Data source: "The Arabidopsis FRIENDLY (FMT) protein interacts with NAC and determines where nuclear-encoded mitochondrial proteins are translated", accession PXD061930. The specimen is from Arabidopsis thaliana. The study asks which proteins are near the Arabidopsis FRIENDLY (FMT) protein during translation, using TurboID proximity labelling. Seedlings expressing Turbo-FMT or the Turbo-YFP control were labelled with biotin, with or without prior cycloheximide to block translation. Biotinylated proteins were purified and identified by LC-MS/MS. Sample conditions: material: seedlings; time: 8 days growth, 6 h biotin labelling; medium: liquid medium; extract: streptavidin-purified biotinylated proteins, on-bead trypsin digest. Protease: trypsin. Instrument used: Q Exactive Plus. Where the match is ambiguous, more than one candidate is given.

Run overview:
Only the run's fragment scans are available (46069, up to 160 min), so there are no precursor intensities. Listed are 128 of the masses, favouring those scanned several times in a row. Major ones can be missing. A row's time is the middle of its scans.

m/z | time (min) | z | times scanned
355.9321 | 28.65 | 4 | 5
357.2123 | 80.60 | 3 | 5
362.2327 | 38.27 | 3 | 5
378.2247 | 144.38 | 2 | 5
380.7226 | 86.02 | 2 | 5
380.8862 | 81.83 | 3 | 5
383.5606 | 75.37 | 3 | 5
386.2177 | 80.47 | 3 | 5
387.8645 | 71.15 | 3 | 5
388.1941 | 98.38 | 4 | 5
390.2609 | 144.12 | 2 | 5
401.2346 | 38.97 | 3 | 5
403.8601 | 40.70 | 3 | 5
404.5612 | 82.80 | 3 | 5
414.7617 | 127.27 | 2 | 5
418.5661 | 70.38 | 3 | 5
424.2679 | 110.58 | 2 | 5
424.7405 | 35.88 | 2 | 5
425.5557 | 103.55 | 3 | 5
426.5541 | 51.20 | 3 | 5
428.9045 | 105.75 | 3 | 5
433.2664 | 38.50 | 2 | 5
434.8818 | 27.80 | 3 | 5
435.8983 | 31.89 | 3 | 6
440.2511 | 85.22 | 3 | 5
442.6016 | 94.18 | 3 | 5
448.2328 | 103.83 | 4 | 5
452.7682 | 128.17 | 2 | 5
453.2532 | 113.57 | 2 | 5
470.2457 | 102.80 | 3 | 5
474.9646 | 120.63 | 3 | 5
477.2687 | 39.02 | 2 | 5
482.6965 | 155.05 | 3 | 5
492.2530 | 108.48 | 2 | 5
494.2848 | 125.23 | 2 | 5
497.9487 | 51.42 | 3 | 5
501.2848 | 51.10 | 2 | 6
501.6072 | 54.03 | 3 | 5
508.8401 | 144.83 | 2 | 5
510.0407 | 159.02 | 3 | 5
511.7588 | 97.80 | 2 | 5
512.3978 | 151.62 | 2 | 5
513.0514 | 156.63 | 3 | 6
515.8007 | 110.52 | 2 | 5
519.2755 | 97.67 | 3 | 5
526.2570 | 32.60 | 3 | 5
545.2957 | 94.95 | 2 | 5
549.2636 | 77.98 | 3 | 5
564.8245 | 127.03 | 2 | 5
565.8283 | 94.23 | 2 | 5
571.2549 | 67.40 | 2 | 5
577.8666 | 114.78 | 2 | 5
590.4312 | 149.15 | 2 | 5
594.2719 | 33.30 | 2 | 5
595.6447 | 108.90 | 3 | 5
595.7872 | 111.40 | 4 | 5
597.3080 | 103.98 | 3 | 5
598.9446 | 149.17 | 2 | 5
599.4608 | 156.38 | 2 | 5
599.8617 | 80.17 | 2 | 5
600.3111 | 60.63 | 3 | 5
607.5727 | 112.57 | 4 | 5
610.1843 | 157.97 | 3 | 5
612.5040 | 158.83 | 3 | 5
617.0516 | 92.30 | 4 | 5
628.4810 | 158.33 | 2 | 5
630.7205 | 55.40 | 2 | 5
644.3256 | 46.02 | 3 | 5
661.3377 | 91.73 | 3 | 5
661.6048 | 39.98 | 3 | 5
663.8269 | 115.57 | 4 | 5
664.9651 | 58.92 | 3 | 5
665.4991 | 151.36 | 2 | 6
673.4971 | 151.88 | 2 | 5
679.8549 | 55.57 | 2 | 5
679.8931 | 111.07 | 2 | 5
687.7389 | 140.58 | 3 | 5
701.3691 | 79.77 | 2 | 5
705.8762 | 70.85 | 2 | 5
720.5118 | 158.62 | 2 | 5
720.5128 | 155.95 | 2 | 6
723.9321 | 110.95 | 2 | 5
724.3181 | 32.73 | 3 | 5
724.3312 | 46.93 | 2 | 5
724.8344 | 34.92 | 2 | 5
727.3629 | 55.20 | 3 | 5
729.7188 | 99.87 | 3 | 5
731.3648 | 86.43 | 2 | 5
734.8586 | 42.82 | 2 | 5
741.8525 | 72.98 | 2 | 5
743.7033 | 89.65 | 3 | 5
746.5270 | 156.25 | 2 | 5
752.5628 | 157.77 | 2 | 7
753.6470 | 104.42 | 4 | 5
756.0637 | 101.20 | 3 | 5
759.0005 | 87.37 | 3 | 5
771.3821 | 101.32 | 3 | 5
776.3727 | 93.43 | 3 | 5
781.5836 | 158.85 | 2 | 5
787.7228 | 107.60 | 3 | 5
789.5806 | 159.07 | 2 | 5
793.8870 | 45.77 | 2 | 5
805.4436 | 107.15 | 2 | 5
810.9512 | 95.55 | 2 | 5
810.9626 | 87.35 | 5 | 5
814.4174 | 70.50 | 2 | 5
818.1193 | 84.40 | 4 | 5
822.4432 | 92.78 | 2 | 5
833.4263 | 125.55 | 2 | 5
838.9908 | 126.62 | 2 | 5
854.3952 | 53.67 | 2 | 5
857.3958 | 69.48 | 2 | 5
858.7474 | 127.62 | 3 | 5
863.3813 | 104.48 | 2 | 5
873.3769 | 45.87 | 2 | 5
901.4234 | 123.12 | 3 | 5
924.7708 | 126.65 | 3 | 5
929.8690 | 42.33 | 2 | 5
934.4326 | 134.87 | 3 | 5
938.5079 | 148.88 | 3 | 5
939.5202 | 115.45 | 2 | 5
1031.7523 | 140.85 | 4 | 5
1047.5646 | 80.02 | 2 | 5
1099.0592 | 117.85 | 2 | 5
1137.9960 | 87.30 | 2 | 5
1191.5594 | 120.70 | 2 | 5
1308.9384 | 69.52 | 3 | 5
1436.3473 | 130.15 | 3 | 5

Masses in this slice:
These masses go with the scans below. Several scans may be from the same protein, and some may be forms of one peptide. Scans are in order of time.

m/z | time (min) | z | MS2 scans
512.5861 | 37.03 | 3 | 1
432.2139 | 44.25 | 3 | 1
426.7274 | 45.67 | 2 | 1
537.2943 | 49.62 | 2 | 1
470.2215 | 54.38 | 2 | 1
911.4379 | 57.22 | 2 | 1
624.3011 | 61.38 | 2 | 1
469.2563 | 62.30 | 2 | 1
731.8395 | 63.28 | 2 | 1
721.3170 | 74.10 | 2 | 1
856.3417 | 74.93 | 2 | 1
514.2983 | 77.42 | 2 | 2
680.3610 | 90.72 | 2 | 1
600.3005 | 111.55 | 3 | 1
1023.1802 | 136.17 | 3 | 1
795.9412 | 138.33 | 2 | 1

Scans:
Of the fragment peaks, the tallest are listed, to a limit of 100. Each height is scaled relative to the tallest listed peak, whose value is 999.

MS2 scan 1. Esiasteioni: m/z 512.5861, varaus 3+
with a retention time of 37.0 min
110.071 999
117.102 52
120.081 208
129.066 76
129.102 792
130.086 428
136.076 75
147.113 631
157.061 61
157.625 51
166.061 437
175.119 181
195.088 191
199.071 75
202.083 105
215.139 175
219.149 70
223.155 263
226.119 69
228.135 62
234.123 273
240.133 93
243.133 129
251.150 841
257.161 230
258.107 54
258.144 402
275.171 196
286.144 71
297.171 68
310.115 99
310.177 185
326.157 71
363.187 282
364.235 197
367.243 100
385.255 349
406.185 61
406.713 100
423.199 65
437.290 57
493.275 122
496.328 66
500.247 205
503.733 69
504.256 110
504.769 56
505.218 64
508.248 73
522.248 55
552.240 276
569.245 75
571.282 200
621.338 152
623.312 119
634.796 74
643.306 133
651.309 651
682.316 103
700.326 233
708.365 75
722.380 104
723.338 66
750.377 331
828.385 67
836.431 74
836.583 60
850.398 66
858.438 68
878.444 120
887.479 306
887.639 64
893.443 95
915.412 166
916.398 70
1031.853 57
Putative IDs:
1) IHLEQSQEAHSEK, firm
Fragment ions: imm. H at 110.071, y1-H2O+ at 129.102, y1-NH3+ at 130.086, y1+ at 147.113, internal LE-CO at 215.139, a2+ at 223.155, internal LE at 243.133, b2+ at 251.150, internal EQ at 258.107, y2-H2O+ at 258.144, y5++ at 286.144, y3+ at 363.187, b3+ at 364.235, y7-NH3++ at 406.185, b4+ at 493.275, y4+ at 500.247, internal HLEQ at 508.248, y9++ at 522.248, y5+ at 571.282, b5+ at 621.338, y11-NH3++ at 634.796, y11++ at 643.306, y6-H2O+ at 682.316, y6+ at 700.326, b6+ at 708.365, y7+ at 828.385, b7+ at 836.431, y8+ at 915.412

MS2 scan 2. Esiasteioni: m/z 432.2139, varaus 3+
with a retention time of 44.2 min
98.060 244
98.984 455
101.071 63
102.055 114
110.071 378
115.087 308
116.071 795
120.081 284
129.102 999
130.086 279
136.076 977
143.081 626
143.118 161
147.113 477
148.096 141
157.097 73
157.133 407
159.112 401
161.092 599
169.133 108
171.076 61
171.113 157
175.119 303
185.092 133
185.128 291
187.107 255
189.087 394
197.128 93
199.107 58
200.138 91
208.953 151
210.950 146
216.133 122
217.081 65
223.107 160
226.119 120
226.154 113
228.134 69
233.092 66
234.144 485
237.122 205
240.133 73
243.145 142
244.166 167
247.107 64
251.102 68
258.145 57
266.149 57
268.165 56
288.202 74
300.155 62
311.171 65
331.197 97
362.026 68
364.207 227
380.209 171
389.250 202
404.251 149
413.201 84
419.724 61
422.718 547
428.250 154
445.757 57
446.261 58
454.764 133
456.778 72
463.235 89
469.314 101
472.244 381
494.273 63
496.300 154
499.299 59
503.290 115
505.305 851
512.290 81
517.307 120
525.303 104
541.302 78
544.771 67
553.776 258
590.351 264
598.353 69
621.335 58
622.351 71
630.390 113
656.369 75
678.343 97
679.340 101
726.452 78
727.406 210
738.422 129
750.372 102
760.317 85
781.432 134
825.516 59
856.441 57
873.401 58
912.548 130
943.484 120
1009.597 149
Putative IDs:
1) STYSEHSVGISK, firm
Fragment ions: imm. E at 102.055, imm. H at 110.071, y1-H2O+ at 129.102, y1-NH3+ at 130.086, imm. Y at 136.076, y1+ at 147.113, a2+ at 161.092, b2-H2O+ at 171.076, b2+ at 189.087, y2-H2O+ at 216.133, y2+ at 234.144, internal GIS-H2O at 240.133, internal GIS at 258.145, y7++ at 364.207, y4+ at 404.251, y8-H2O++ at 419.724, y9-H2O++ at 463.235, y9++ at 472.244, y10-H2O++ at 544.771, y10++ at 553.776, y6+ at 590.351, y7+ at 727.406, y9+ at 943.484

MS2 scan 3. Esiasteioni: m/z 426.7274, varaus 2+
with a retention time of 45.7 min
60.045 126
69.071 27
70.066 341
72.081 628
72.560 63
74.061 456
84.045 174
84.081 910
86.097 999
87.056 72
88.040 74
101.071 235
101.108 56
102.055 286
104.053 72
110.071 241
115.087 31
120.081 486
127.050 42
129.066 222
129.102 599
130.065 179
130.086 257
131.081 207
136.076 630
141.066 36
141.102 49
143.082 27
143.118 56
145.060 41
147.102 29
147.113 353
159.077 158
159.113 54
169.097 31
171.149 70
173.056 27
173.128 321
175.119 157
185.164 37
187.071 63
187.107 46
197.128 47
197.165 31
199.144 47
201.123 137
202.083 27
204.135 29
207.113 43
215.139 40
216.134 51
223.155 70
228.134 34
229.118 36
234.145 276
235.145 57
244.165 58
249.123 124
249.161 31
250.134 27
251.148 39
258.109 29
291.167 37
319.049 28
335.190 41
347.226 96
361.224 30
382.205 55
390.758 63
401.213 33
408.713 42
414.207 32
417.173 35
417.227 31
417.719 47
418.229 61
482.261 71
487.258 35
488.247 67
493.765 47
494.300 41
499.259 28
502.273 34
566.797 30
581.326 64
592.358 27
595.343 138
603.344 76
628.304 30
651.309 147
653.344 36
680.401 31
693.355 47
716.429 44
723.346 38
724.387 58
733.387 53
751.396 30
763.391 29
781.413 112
Putative IDs:
1) AGETFISK, firm
Fragment ions: imm. S at 60.045, imm. T at 74.061, imm. E-H2O at 84.045, imm. K-NH3 at 84.081, imm. L/I at 86.097, a2+ at 101.071, imm. K at 101.108, imm. E at 102.055, imm. F at 120.081, b2+ at 129.066, y1-H2O+ at 129.102, y1-NH3+ at 130.086, y1+ at 147.113, y2-H2O+ at 216.134, y2+ at 234.145, b3+ at 258.109, y3+ at 347.226, y7-H2O++ at 382.205, prec-H2O++ at 417.719, y4+ at 494.300, y5+ at 595.343, y6+ at 724.387, y7+ at 781.413

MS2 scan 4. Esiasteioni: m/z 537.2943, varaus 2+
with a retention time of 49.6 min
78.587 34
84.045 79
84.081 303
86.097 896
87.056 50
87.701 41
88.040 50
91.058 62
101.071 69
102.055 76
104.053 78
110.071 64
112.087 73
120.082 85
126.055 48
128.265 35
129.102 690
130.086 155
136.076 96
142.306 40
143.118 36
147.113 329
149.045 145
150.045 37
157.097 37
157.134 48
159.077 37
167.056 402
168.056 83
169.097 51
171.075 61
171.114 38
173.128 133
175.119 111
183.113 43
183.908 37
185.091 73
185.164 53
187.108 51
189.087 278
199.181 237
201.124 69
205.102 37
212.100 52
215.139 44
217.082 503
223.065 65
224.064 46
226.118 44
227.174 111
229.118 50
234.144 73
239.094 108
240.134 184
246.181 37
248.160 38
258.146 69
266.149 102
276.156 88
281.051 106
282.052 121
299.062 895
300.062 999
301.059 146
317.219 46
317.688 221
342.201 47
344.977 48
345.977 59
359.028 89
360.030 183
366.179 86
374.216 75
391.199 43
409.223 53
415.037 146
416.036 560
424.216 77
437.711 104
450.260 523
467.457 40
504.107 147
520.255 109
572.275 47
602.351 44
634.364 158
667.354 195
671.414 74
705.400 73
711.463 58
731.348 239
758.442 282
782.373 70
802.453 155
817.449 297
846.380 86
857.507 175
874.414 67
Putative IDs:
1) SEVSGPTVAVK, good
Fragment ions: imm. E-H2O at 84.045, imm. K-NH3 at 84.081, imm. E at 102.055, y1-H2O+ at 129.102, y1-NH3+ at 130.086, y1+ at 147.113, a2+ at 189.087, b2+ at 217.082, y2+ at 246.181, y3+ at 317.219, y7+ at 671.414, y8+ at 758.442, y9+ at 857.507

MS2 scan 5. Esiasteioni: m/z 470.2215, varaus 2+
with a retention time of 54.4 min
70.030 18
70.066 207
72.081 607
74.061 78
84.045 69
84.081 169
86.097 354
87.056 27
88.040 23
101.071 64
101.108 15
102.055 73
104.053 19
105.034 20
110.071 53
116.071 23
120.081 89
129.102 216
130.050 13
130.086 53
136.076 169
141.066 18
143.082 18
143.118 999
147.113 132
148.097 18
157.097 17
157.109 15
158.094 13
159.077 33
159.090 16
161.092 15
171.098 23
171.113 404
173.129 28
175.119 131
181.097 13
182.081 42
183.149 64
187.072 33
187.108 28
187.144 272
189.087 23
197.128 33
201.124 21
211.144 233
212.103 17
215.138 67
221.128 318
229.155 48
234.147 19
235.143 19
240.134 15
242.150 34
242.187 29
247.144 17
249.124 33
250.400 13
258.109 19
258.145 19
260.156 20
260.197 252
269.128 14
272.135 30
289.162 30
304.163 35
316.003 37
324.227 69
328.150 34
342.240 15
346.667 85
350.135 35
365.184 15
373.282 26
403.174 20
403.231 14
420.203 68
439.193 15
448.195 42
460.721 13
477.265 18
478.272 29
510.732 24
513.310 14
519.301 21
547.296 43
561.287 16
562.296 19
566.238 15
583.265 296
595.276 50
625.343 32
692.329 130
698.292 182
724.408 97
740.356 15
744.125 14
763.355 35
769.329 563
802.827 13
Putative IDs:
1) AVADYMNR, firm
Fragment ions: imm. V at 72.081, imm. N at 87.056, imm. D at 88.040, imm. M at 104.053, imm. Y at 136.076, a2+ at 143.118, y1-H2O+ at 157.109, y1-NH3+ at 158.094, internal AD-CO at 159.077, b2+ at 171.113, y1+ at 175.119, internal AD at 187.072, b3+ at 242.150, y2-NH3+ at 272.135, y2+ at 289.162, internal ADY at 350.135, y3-NH3+ at 403.174, y3+ at 420.203, y4-NH3+ at 566.238, y4+ at 583.265, y5+ at 698.292, y6+ at 769.329

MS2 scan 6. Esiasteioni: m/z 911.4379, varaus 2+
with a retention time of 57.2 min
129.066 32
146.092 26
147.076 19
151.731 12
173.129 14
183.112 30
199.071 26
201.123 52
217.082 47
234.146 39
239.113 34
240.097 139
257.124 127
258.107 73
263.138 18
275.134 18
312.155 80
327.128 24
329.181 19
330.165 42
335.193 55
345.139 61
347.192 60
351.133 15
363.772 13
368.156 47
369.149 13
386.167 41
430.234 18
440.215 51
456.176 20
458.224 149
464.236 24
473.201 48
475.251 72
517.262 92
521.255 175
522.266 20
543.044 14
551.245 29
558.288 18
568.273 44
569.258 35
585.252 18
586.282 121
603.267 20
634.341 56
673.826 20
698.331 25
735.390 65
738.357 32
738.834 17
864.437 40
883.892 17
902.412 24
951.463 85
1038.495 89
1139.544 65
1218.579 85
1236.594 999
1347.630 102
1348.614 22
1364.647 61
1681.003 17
Putative IDs:
1) LSEQQPTSSETIGETSK, firm
Fragment ions: a2+ at 173.129, b2-H2O+ at 183.112, internal SE-H2O at 199.071, b2+ at 201.123, internal SE at 217.082, y2+ at 234.146, internal EQ-H2O at 240.097, internal QQ at 257.124, internal EQ at 258.107, b3-H2O+ at 312.155, internal SEQ-H2O at 327.128, b3+ at 330.165, y3+ at 335.193, internal SEQ at 345.139, internal EQQ-H2O at 368.156, internal EQQ at 386.167, b4-H2O+ at 440.215, b4+ at 458.224, y4+ at 464.236, internal SEQQ at 473.201, y5+ at 521.255, a5+ at 558.288, b5-H2O+ at 568.273, b5-NH3+ at 569.258, b5+ at 586.282, y6+ at 634.341, y13-H2O++ at 673.826, y7+ at 735.390, y8+ at 864.437, y9+ at 951.463, y10+ at 1038.495, y11+ at 1139.544, y12-H2O+ at 1218.579, y12+ at 1236.594, y13-NH3+ at 1347.630, y13+ at 1364.647

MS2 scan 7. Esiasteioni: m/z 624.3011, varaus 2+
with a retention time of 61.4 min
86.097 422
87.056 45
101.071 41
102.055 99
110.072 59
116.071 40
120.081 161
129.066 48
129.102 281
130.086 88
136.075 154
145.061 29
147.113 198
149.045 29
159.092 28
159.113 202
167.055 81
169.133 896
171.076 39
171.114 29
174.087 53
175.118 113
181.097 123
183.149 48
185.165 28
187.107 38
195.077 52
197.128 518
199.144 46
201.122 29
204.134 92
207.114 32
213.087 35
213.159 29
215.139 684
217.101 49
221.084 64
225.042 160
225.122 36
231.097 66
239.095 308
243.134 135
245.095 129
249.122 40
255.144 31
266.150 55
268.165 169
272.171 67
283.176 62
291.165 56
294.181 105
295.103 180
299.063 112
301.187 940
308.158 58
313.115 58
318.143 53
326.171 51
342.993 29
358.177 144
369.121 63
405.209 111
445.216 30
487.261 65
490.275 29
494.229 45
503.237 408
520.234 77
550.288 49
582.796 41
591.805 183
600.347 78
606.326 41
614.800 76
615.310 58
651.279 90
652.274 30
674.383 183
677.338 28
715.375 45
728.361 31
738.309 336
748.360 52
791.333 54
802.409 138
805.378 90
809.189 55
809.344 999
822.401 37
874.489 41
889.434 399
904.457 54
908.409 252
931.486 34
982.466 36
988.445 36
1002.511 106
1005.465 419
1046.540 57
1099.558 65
Putative IDs:
1) EIPVASMDNSGK, firm
Fragment ions: imm. L/I at 86.097, imm. N at 87.056, a1+ at 102.055, y1-H2O+ at 129.102, y1-NH3+ at 130.086, y1+ at 147.113, y2-NH3+ at 187.107, y2+ at 204.134, a2+ at 215.139, b2-H2O+ at 225.122, b2+ at 243.134, internal PVA at 268.165, y3+ at 291.165, y4+ at 405.209, y10-H2O++ at 494.229, y10++ at 503.237, y5+ at 520.234, y6+ at 651.279, b7+ at 728.361, y7+ at 738.309, y8-H2O+ at 791.333, y8+ at 809.344, y9+ at 908.409, y10-NH3+ at 988.445, y10+ at 1005.465

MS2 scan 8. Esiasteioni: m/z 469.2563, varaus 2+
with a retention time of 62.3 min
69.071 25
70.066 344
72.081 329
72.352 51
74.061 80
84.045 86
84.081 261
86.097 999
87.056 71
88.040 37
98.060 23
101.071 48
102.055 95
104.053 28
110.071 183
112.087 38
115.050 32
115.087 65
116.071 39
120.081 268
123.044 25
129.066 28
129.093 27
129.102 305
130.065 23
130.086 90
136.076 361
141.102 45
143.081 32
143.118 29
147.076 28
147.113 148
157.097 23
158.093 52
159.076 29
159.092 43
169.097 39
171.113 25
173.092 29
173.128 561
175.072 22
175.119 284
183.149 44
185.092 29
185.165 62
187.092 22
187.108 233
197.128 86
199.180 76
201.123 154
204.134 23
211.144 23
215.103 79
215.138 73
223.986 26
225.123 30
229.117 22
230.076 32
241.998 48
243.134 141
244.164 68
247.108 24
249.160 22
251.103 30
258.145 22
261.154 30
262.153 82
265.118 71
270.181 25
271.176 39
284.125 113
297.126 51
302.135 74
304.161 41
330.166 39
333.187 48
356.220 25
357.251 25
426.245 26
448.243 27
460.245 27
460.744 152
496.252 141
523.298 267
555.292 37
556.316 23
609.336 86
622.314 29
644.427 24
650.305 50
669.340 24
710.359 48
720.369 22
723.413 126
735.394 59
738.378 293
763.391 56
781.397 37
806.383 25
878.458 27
Putative IDs:
1) DVSIPPGPR, tentative
Fragment ions: imm. P at 70.066, imm. V at 72.081, imm. L/I at 86.097, a1+ at 88.040, imm. R-NH3 at 112.087, y1-NH3+ at 158.093, y1+ at 175.119, a2+ at 187.108, b2+ at 215.103, y5++ at 262.153, b3-H2O+ at 284.125, b3+ at 302.135, y4+ at 426.245, prec-NH3++ at 460.744, y5+ at 523.298, y7+ at 723.413, b8+ at 763.391

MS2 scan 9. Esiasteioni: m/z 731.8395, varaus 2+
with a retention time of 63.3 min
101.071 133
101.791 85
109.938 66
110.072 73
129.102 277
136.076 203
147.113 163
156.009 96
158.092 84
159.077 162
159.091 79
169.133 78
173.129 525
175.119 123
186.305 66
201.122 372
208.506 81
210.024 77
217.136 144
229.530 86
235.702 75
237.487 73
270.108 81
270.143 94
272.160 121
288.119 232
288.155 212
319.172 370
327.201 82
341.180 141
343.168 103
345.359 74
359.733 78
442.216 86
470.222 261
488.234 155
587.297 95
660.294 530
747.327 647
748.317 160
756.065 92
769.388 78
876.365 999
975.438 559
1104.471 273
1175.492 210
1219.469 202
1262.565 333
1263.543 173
Putative IDs:
1) SLSAEVESPEDGSR, firm
Fragment ions: y1-NH3+ at 158.092, internal SA at 159.077, a2+ at 173.129, y1+ at 175.119, b2+ at 201.122, internal SAE-H2O at 270.108, b3-H2O+ at 270.143, internal LSA at 272.160, internal SAE at 288.119, b3+ at 288.155, y3+ at 319.172, b4-H2O+ at 341.180, b5-H2O+ at 470.222, b5+ at 488.234, b6+ at 587.297, y6+ at 660.294, y7+ at 747.327, y8+ at 876.365, y9+ at 975.438, y10+ at 1104.471, y12+ at 1262.565

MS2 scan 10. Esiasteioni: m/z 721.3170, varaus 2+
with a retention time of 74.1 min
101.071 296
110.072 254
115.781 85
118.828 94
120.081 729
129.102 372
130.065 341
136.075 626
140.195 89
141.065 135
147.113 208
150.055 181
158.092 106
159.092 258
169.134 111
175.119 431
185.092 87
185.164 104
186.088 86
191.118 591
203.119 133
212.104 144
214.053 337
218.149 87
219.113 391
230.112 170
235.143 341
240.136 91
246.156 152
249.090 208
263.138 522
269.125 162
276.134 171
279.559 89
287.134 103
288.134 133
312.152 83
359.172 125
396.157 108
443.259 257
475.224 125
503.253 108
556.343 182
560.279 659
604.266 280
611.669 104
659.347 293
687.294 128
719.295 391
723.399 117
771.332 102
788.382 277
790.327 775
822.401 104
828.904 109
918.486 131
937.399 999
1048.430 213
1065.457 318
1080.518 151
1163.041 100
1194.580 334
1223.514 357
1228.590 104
Putative IDs:
1) AFGTQFADENGER, good
Fragment ions: imm. Q at 101.071, imm. F at 120.081, y1-NH3+ at 158.092, y1+ at 175.119, a2+ at 191.118, b2+ at 219.113, b3+ at 276.134, y2-NH3+ at 287.134, b4-H2O+ at 359.172, y4+ at 475.224, y5+ at 604.266, y6+ at 719.295, y7+ at 790.327, y8+ at 937.399, y9-NH3+ at 1048.430, y9+ at 1065.457, y11+ at 1223.514

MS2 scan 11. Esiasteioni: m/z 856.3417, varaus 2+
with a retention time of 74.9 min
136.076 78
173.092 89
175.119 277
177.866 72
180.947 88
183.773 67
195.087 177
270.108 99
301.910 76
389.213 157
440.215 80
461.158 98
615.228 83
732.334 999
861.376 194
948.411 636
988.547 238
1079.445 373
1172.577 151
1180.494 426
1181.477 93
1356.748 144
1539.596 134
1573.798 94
Putative IDs:
1) ATDDETMSEPMDVDR, firm
Fragment ions: b2+ at 173.092, y1+ at 175.119, b3-H2O+ at 270.108, y3+ at 389.213, b6-H2O+ at 615.228, y6+ at 732.334, y7+ at 861.376, y8+ at 948.411, y9+ at 1079.445, y10+ at 1180.494, y13+ at 1539.596

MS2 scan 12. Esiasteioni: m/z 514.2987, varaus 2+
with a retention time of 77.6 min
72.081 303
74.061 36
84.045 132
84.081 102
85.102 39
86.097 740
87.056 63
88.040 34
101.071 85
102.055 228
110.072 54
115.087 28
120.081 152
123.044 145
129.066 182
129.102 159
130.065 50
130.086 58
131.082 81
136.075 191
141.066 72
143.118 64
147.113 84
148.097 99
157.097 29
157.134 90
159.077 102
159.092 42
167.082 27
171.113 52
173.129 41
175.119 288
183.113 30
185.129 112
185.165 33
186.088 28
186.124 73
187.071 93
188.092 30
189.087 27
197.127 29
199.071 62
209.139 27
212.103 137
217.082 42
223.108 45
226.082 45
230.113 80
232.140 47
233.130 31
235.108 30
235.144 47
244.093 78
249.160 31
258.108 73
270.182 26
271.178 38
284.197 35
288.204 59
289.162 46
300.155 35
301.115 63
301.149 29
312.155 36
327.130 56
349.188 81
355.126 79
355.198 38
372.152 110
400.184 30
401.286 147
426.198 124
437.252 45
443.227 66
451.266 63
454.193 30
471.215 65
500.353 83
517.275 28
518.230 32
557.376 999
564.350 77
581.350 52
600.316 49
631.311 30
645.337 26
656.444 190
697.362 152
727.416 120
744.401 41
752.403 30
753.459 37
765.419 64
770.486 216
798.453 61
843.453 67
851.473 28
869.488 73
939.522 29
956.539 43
Putative IDs:
1) AIVLIGNN(deam)GR, tentative
2) AIVLIGN(deam)NGR, speculative
Localization is not certain.
Fragment ions for the leading candidate: imm. V at 72.081, imm. L/I at 86.097, imm. N at 87.056, a2+ at 157.134, y1+ at 175.119, b2+ at 185.129, y2+ at 232.140, b3+ at 284.197, internal IGNN(deam) at 400.184, y5+ at 518.230, y6+ at 631.311, y7+ at 744.401, y8+ at 843.453, y9-NH3+ at 939.522, y9+ at 956.539

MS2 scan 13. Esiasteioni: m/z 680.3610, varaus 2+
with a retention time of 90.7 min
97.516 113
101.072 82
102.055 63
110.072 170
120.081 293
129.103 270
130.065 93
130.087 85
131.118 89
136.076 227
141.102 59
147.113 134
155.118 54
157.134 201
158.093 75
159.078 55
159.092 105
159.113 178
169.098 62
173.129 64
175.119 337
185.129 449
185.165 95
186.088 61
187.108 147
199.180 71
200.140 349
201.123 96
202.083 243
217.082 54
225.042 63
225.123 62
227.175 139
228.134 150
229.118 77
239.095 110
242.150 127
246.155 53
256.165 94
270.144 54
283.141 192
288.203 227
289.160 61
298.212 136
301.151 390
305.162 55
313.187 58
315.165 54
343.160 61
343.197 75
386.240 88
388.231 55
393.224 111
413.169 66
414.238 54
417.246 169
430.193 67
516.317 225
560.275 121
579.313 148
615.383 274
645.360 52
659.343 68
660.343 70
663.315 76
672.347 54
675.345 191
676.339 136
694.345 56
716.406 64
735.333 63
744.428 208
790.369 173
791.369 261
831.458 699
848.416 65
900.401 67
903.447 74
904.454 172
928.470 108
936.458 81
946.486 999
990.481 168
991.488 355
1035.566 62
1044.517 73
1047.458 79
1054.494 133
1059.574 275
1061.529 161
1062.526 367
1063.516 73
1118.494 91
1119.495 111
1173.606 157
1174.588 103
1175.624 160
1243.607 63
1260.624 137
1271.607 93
Putative IDs:
1) VSNLDSEVVELR, firm
Fragment ions: imm. E at 102.055, y1-NH3+ at 158.093, a2+ at 159.113, b2-H2O+ at 169.098, y1+ at 175.119, b2+ at 187.108, b3-H2O+ at 283.141, y2+ at 288.203, b3+ at 301.151, internal SNL at 315.165, internal NLD at 343.160, a4+ at 386.240, b4+ at 414.238, y3+ at 417.246, internal SNLD at 430.193, y4+ at 516.317, y5+ at 615.383, y6+ at 744.428, y7+ at 831.458, y8-H2O+ at 928.470, y8+ at 946.486, y9+ at 1059.574, y10+ at 1173.606, y11-NH3+ at 1243.607

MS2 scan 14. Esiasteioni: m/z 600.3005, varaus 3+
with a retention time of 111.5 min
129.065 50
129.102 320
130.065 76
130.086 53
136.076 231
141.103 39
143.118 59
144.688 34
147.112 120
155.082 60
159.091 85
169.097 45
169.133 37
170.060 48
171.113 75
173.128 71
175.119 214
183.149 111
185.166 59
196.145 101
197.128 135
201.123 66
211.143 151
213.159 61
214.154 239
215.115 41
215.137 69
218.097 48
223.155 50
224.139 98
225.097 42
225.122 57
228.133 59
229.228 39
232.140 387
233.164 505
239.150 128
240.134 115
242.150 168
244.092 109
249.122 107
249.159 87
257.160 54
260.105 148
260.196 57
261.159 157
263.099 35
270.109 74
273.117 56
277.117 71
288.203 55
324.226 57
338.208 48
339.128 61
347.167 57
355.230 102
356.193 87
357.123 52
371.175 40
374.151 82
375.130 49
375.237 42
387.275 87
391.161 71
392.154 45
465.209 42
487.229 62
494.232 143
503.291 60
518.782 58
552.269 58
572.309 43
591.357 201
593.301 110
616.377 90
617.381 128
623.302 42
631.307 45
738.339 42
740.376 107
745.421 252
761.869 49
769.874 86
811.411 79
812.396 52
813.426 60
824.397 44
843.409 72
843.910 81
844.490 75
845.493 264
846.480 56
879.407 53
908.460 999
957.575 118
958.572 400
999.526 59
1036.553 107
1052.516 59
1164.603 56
Putative IDs:
1) IFENMQKPAFVFDGR, firm
Fragment ions: y1+ at 175.119, y2-NH3+ at 215.115, y2+ at 232.140, a2+ at 233.164, b2+ at 261.159, y3+ at 347.167, internal ENM-H2O at 357.123, internal NMQ at 374.151, internal ENM at 375.130, internal FEN at 391.161, y4+ at 494.232, y9++ at 518.782, y5+ at 593.301, y6+ at 740.376, y13++ at 769.874, y7+ at 811.411, y14++ at 843.409, y14++ isotope at 843.910, y8+ at 908.460, y9+ at 1036.553, y10+ at 1164.603
Further peaks fit a co-eluting peptide: QLLVELQSLR [z=2] - b2+ at 242.150, y2+ at 288.203, b3+ at 355.230, y3+ at 375.237, y4+ at 503.291, y5+ at 616.377, y6+ at 745.421, y7+ at 844.490, y8+ at 957.575

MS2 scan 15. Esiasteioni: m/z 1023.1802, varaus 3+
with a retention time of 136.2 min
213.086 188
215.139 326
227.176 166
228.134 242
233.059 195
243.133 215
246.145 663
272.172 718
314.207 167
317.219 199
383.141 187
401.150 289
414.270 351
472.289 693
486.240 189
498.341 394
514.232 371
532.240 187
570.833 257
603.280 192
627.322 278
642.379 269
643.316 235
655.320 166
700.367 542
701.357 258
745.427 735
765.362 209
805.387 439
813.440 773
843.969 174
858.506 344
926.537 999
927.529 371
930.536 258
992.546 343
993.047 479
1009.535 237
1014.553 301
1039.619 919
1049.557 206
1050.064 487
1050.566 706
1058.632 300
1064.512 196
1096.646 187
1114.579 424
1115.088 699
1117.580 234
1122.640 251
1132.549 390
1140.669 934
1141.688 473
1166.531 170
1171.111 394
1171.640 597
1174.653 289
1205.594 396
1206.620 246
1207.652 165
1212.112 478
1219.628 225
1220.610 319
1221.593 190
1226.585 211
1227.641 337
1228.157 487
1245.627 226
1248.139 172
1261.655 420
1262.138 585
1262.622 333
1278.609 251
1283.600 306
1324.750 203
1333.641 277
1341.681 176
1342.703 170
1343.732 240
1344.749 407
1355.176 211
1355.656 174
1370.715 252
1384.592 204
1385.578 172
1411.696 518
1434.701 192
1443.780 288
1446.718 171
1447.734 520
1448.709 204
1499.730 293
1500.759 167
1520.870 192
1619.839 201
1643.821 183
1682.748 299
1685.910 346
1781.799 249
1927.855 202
Putative IDs: no reliable match

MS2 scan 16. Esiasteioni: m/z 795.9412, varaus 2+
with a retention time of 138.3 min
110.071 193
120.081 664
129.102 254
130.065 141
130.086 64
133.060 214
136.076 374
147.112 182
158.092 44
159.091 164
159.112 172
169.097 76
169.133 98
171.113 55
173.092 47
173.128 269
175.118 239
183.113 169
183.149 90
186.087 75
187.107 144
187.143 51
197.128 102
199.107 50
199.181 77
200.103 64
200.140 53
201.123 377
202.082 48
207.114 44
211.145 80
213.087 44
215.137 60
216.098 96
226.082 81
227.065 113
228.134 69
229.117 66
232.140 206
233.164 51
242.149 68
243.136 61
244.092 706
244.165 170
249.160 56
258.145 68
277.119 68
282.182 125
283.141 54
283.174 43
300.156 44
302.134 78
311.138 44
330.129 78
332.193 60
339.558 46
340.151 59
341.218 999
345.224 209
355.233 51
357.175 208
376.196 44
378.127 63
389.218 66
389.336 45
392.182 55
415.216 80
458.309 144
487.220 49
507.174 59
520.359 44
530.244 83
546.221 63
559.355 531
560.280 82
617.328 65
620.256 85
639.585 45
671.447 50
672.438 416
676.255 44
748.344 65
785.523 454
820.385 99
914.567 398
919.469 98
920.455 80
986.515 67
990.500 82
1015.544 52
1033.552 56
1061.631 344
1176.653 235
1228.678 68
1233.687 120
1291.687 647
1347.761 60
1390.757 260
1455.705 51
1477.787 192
Putative IDs:
1) ISVDDFELLTIIGR, firm
Fragment ions: imm. F at 120.081, y1-NH3+ at 158.092, internal SV-CO at 159.112, internal SV-H2O at 169.097, internal IG at 171.113, a2+ at 173.128, y1+ at 175.118, b2-H2O+ at 183.113, internal SV at 187.107, internal LT-CO at 187.143, internal LT-H2O at 197.128, b2+ at 201.123, internal LT at 215.137, y2+ at 232.140, internal FE at 277.119, b3-H2O+ at 282.182, internal SVD at 302.134, internal VDD at 330.129, y3+ at 345.224, internal DDF at 378.127, b4+ at 415.216, y4+ at 458.309, internal DDFE at 507.174, b5+ at 530.244, y5+ at 559.355, y6+ at 672.438, y7+ at 785.523, y8+ at 914.567, y9+ at 1061.631, y10+ at 1176.653, y11+ at 1291.687, y12+ at 1390.757, y13+ at 1477.787

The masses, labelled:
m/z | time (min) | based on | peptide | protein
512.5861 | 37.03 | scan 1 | IHLEQSQEAHSEK | Uncharacterized protein At3g56410 (Q0WPZ3)
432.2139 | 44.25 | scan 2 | STYSEHSVGISK | Uncharacterized protein At3g56410 (Q0WPZ3)
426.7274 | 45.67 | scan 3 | AGETFISK | Uncharacterized protein At3g56410 (Q0WPZ3)
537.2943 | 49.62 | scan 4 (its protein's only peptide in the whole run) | SEVSGPTVAVK | RRP45B (rests on one peptide)
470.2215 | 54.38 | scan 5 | AVADYMNR | SUR1
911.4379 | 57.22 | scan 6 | LSEQQPTSSETIGETSK | Uncharacterized protein At3g56410 (Q0WPZ3)
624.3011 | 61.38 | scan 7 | EIPVASMDNSGK | At1g79990
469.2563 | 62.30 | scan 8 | DVSIPPGPR (only a guess) | HP30-2, if the peptide is right
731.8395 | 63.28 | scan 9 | SLSAEVESPEDGSR | Uncharacterized protein At3g56410 (Q0WPZ3)
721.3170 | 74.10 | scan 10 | AFGTQFADENGER | OVA6
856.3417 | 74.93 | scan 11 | ATDDETMSEPMDVDR | non-specific serine/threonine protein kinase (Q8GUH5)
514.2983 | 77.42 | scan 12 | AIVLIGNN(deam)GR (uncertain) | AIM1, if the peptide is right
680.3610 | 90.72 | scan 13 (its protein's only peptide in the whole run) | VSNLDSEVVELR | hypothetical protein (A0A178W1A5) (rests on one peptide)
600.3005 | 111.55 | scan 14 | IFENMQKPAFVFDGR | UGD3
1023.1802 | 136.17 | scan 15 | no label | -
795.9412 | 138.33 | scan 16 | ISVDDFELLTIIGR | non-specific serine/threonine protein kinase (Q8GUH5)

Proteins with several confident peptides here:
- Scans 1, 2, 3, 6 and 9: 5 peptides of Uncharacterized protein At3g56410 (At3g56410, Q0WPZ3). These scans cover residues 121-134, 334-345, 531-560 and 1004-1011 of its 1535 residues.
- Scans 11 and 16: 2 peptides of non-specific serine/threonine protein kinase (At4g33080, Q8GUH5). These scans cover residues 89-102 and 255-269 of its 519 residues.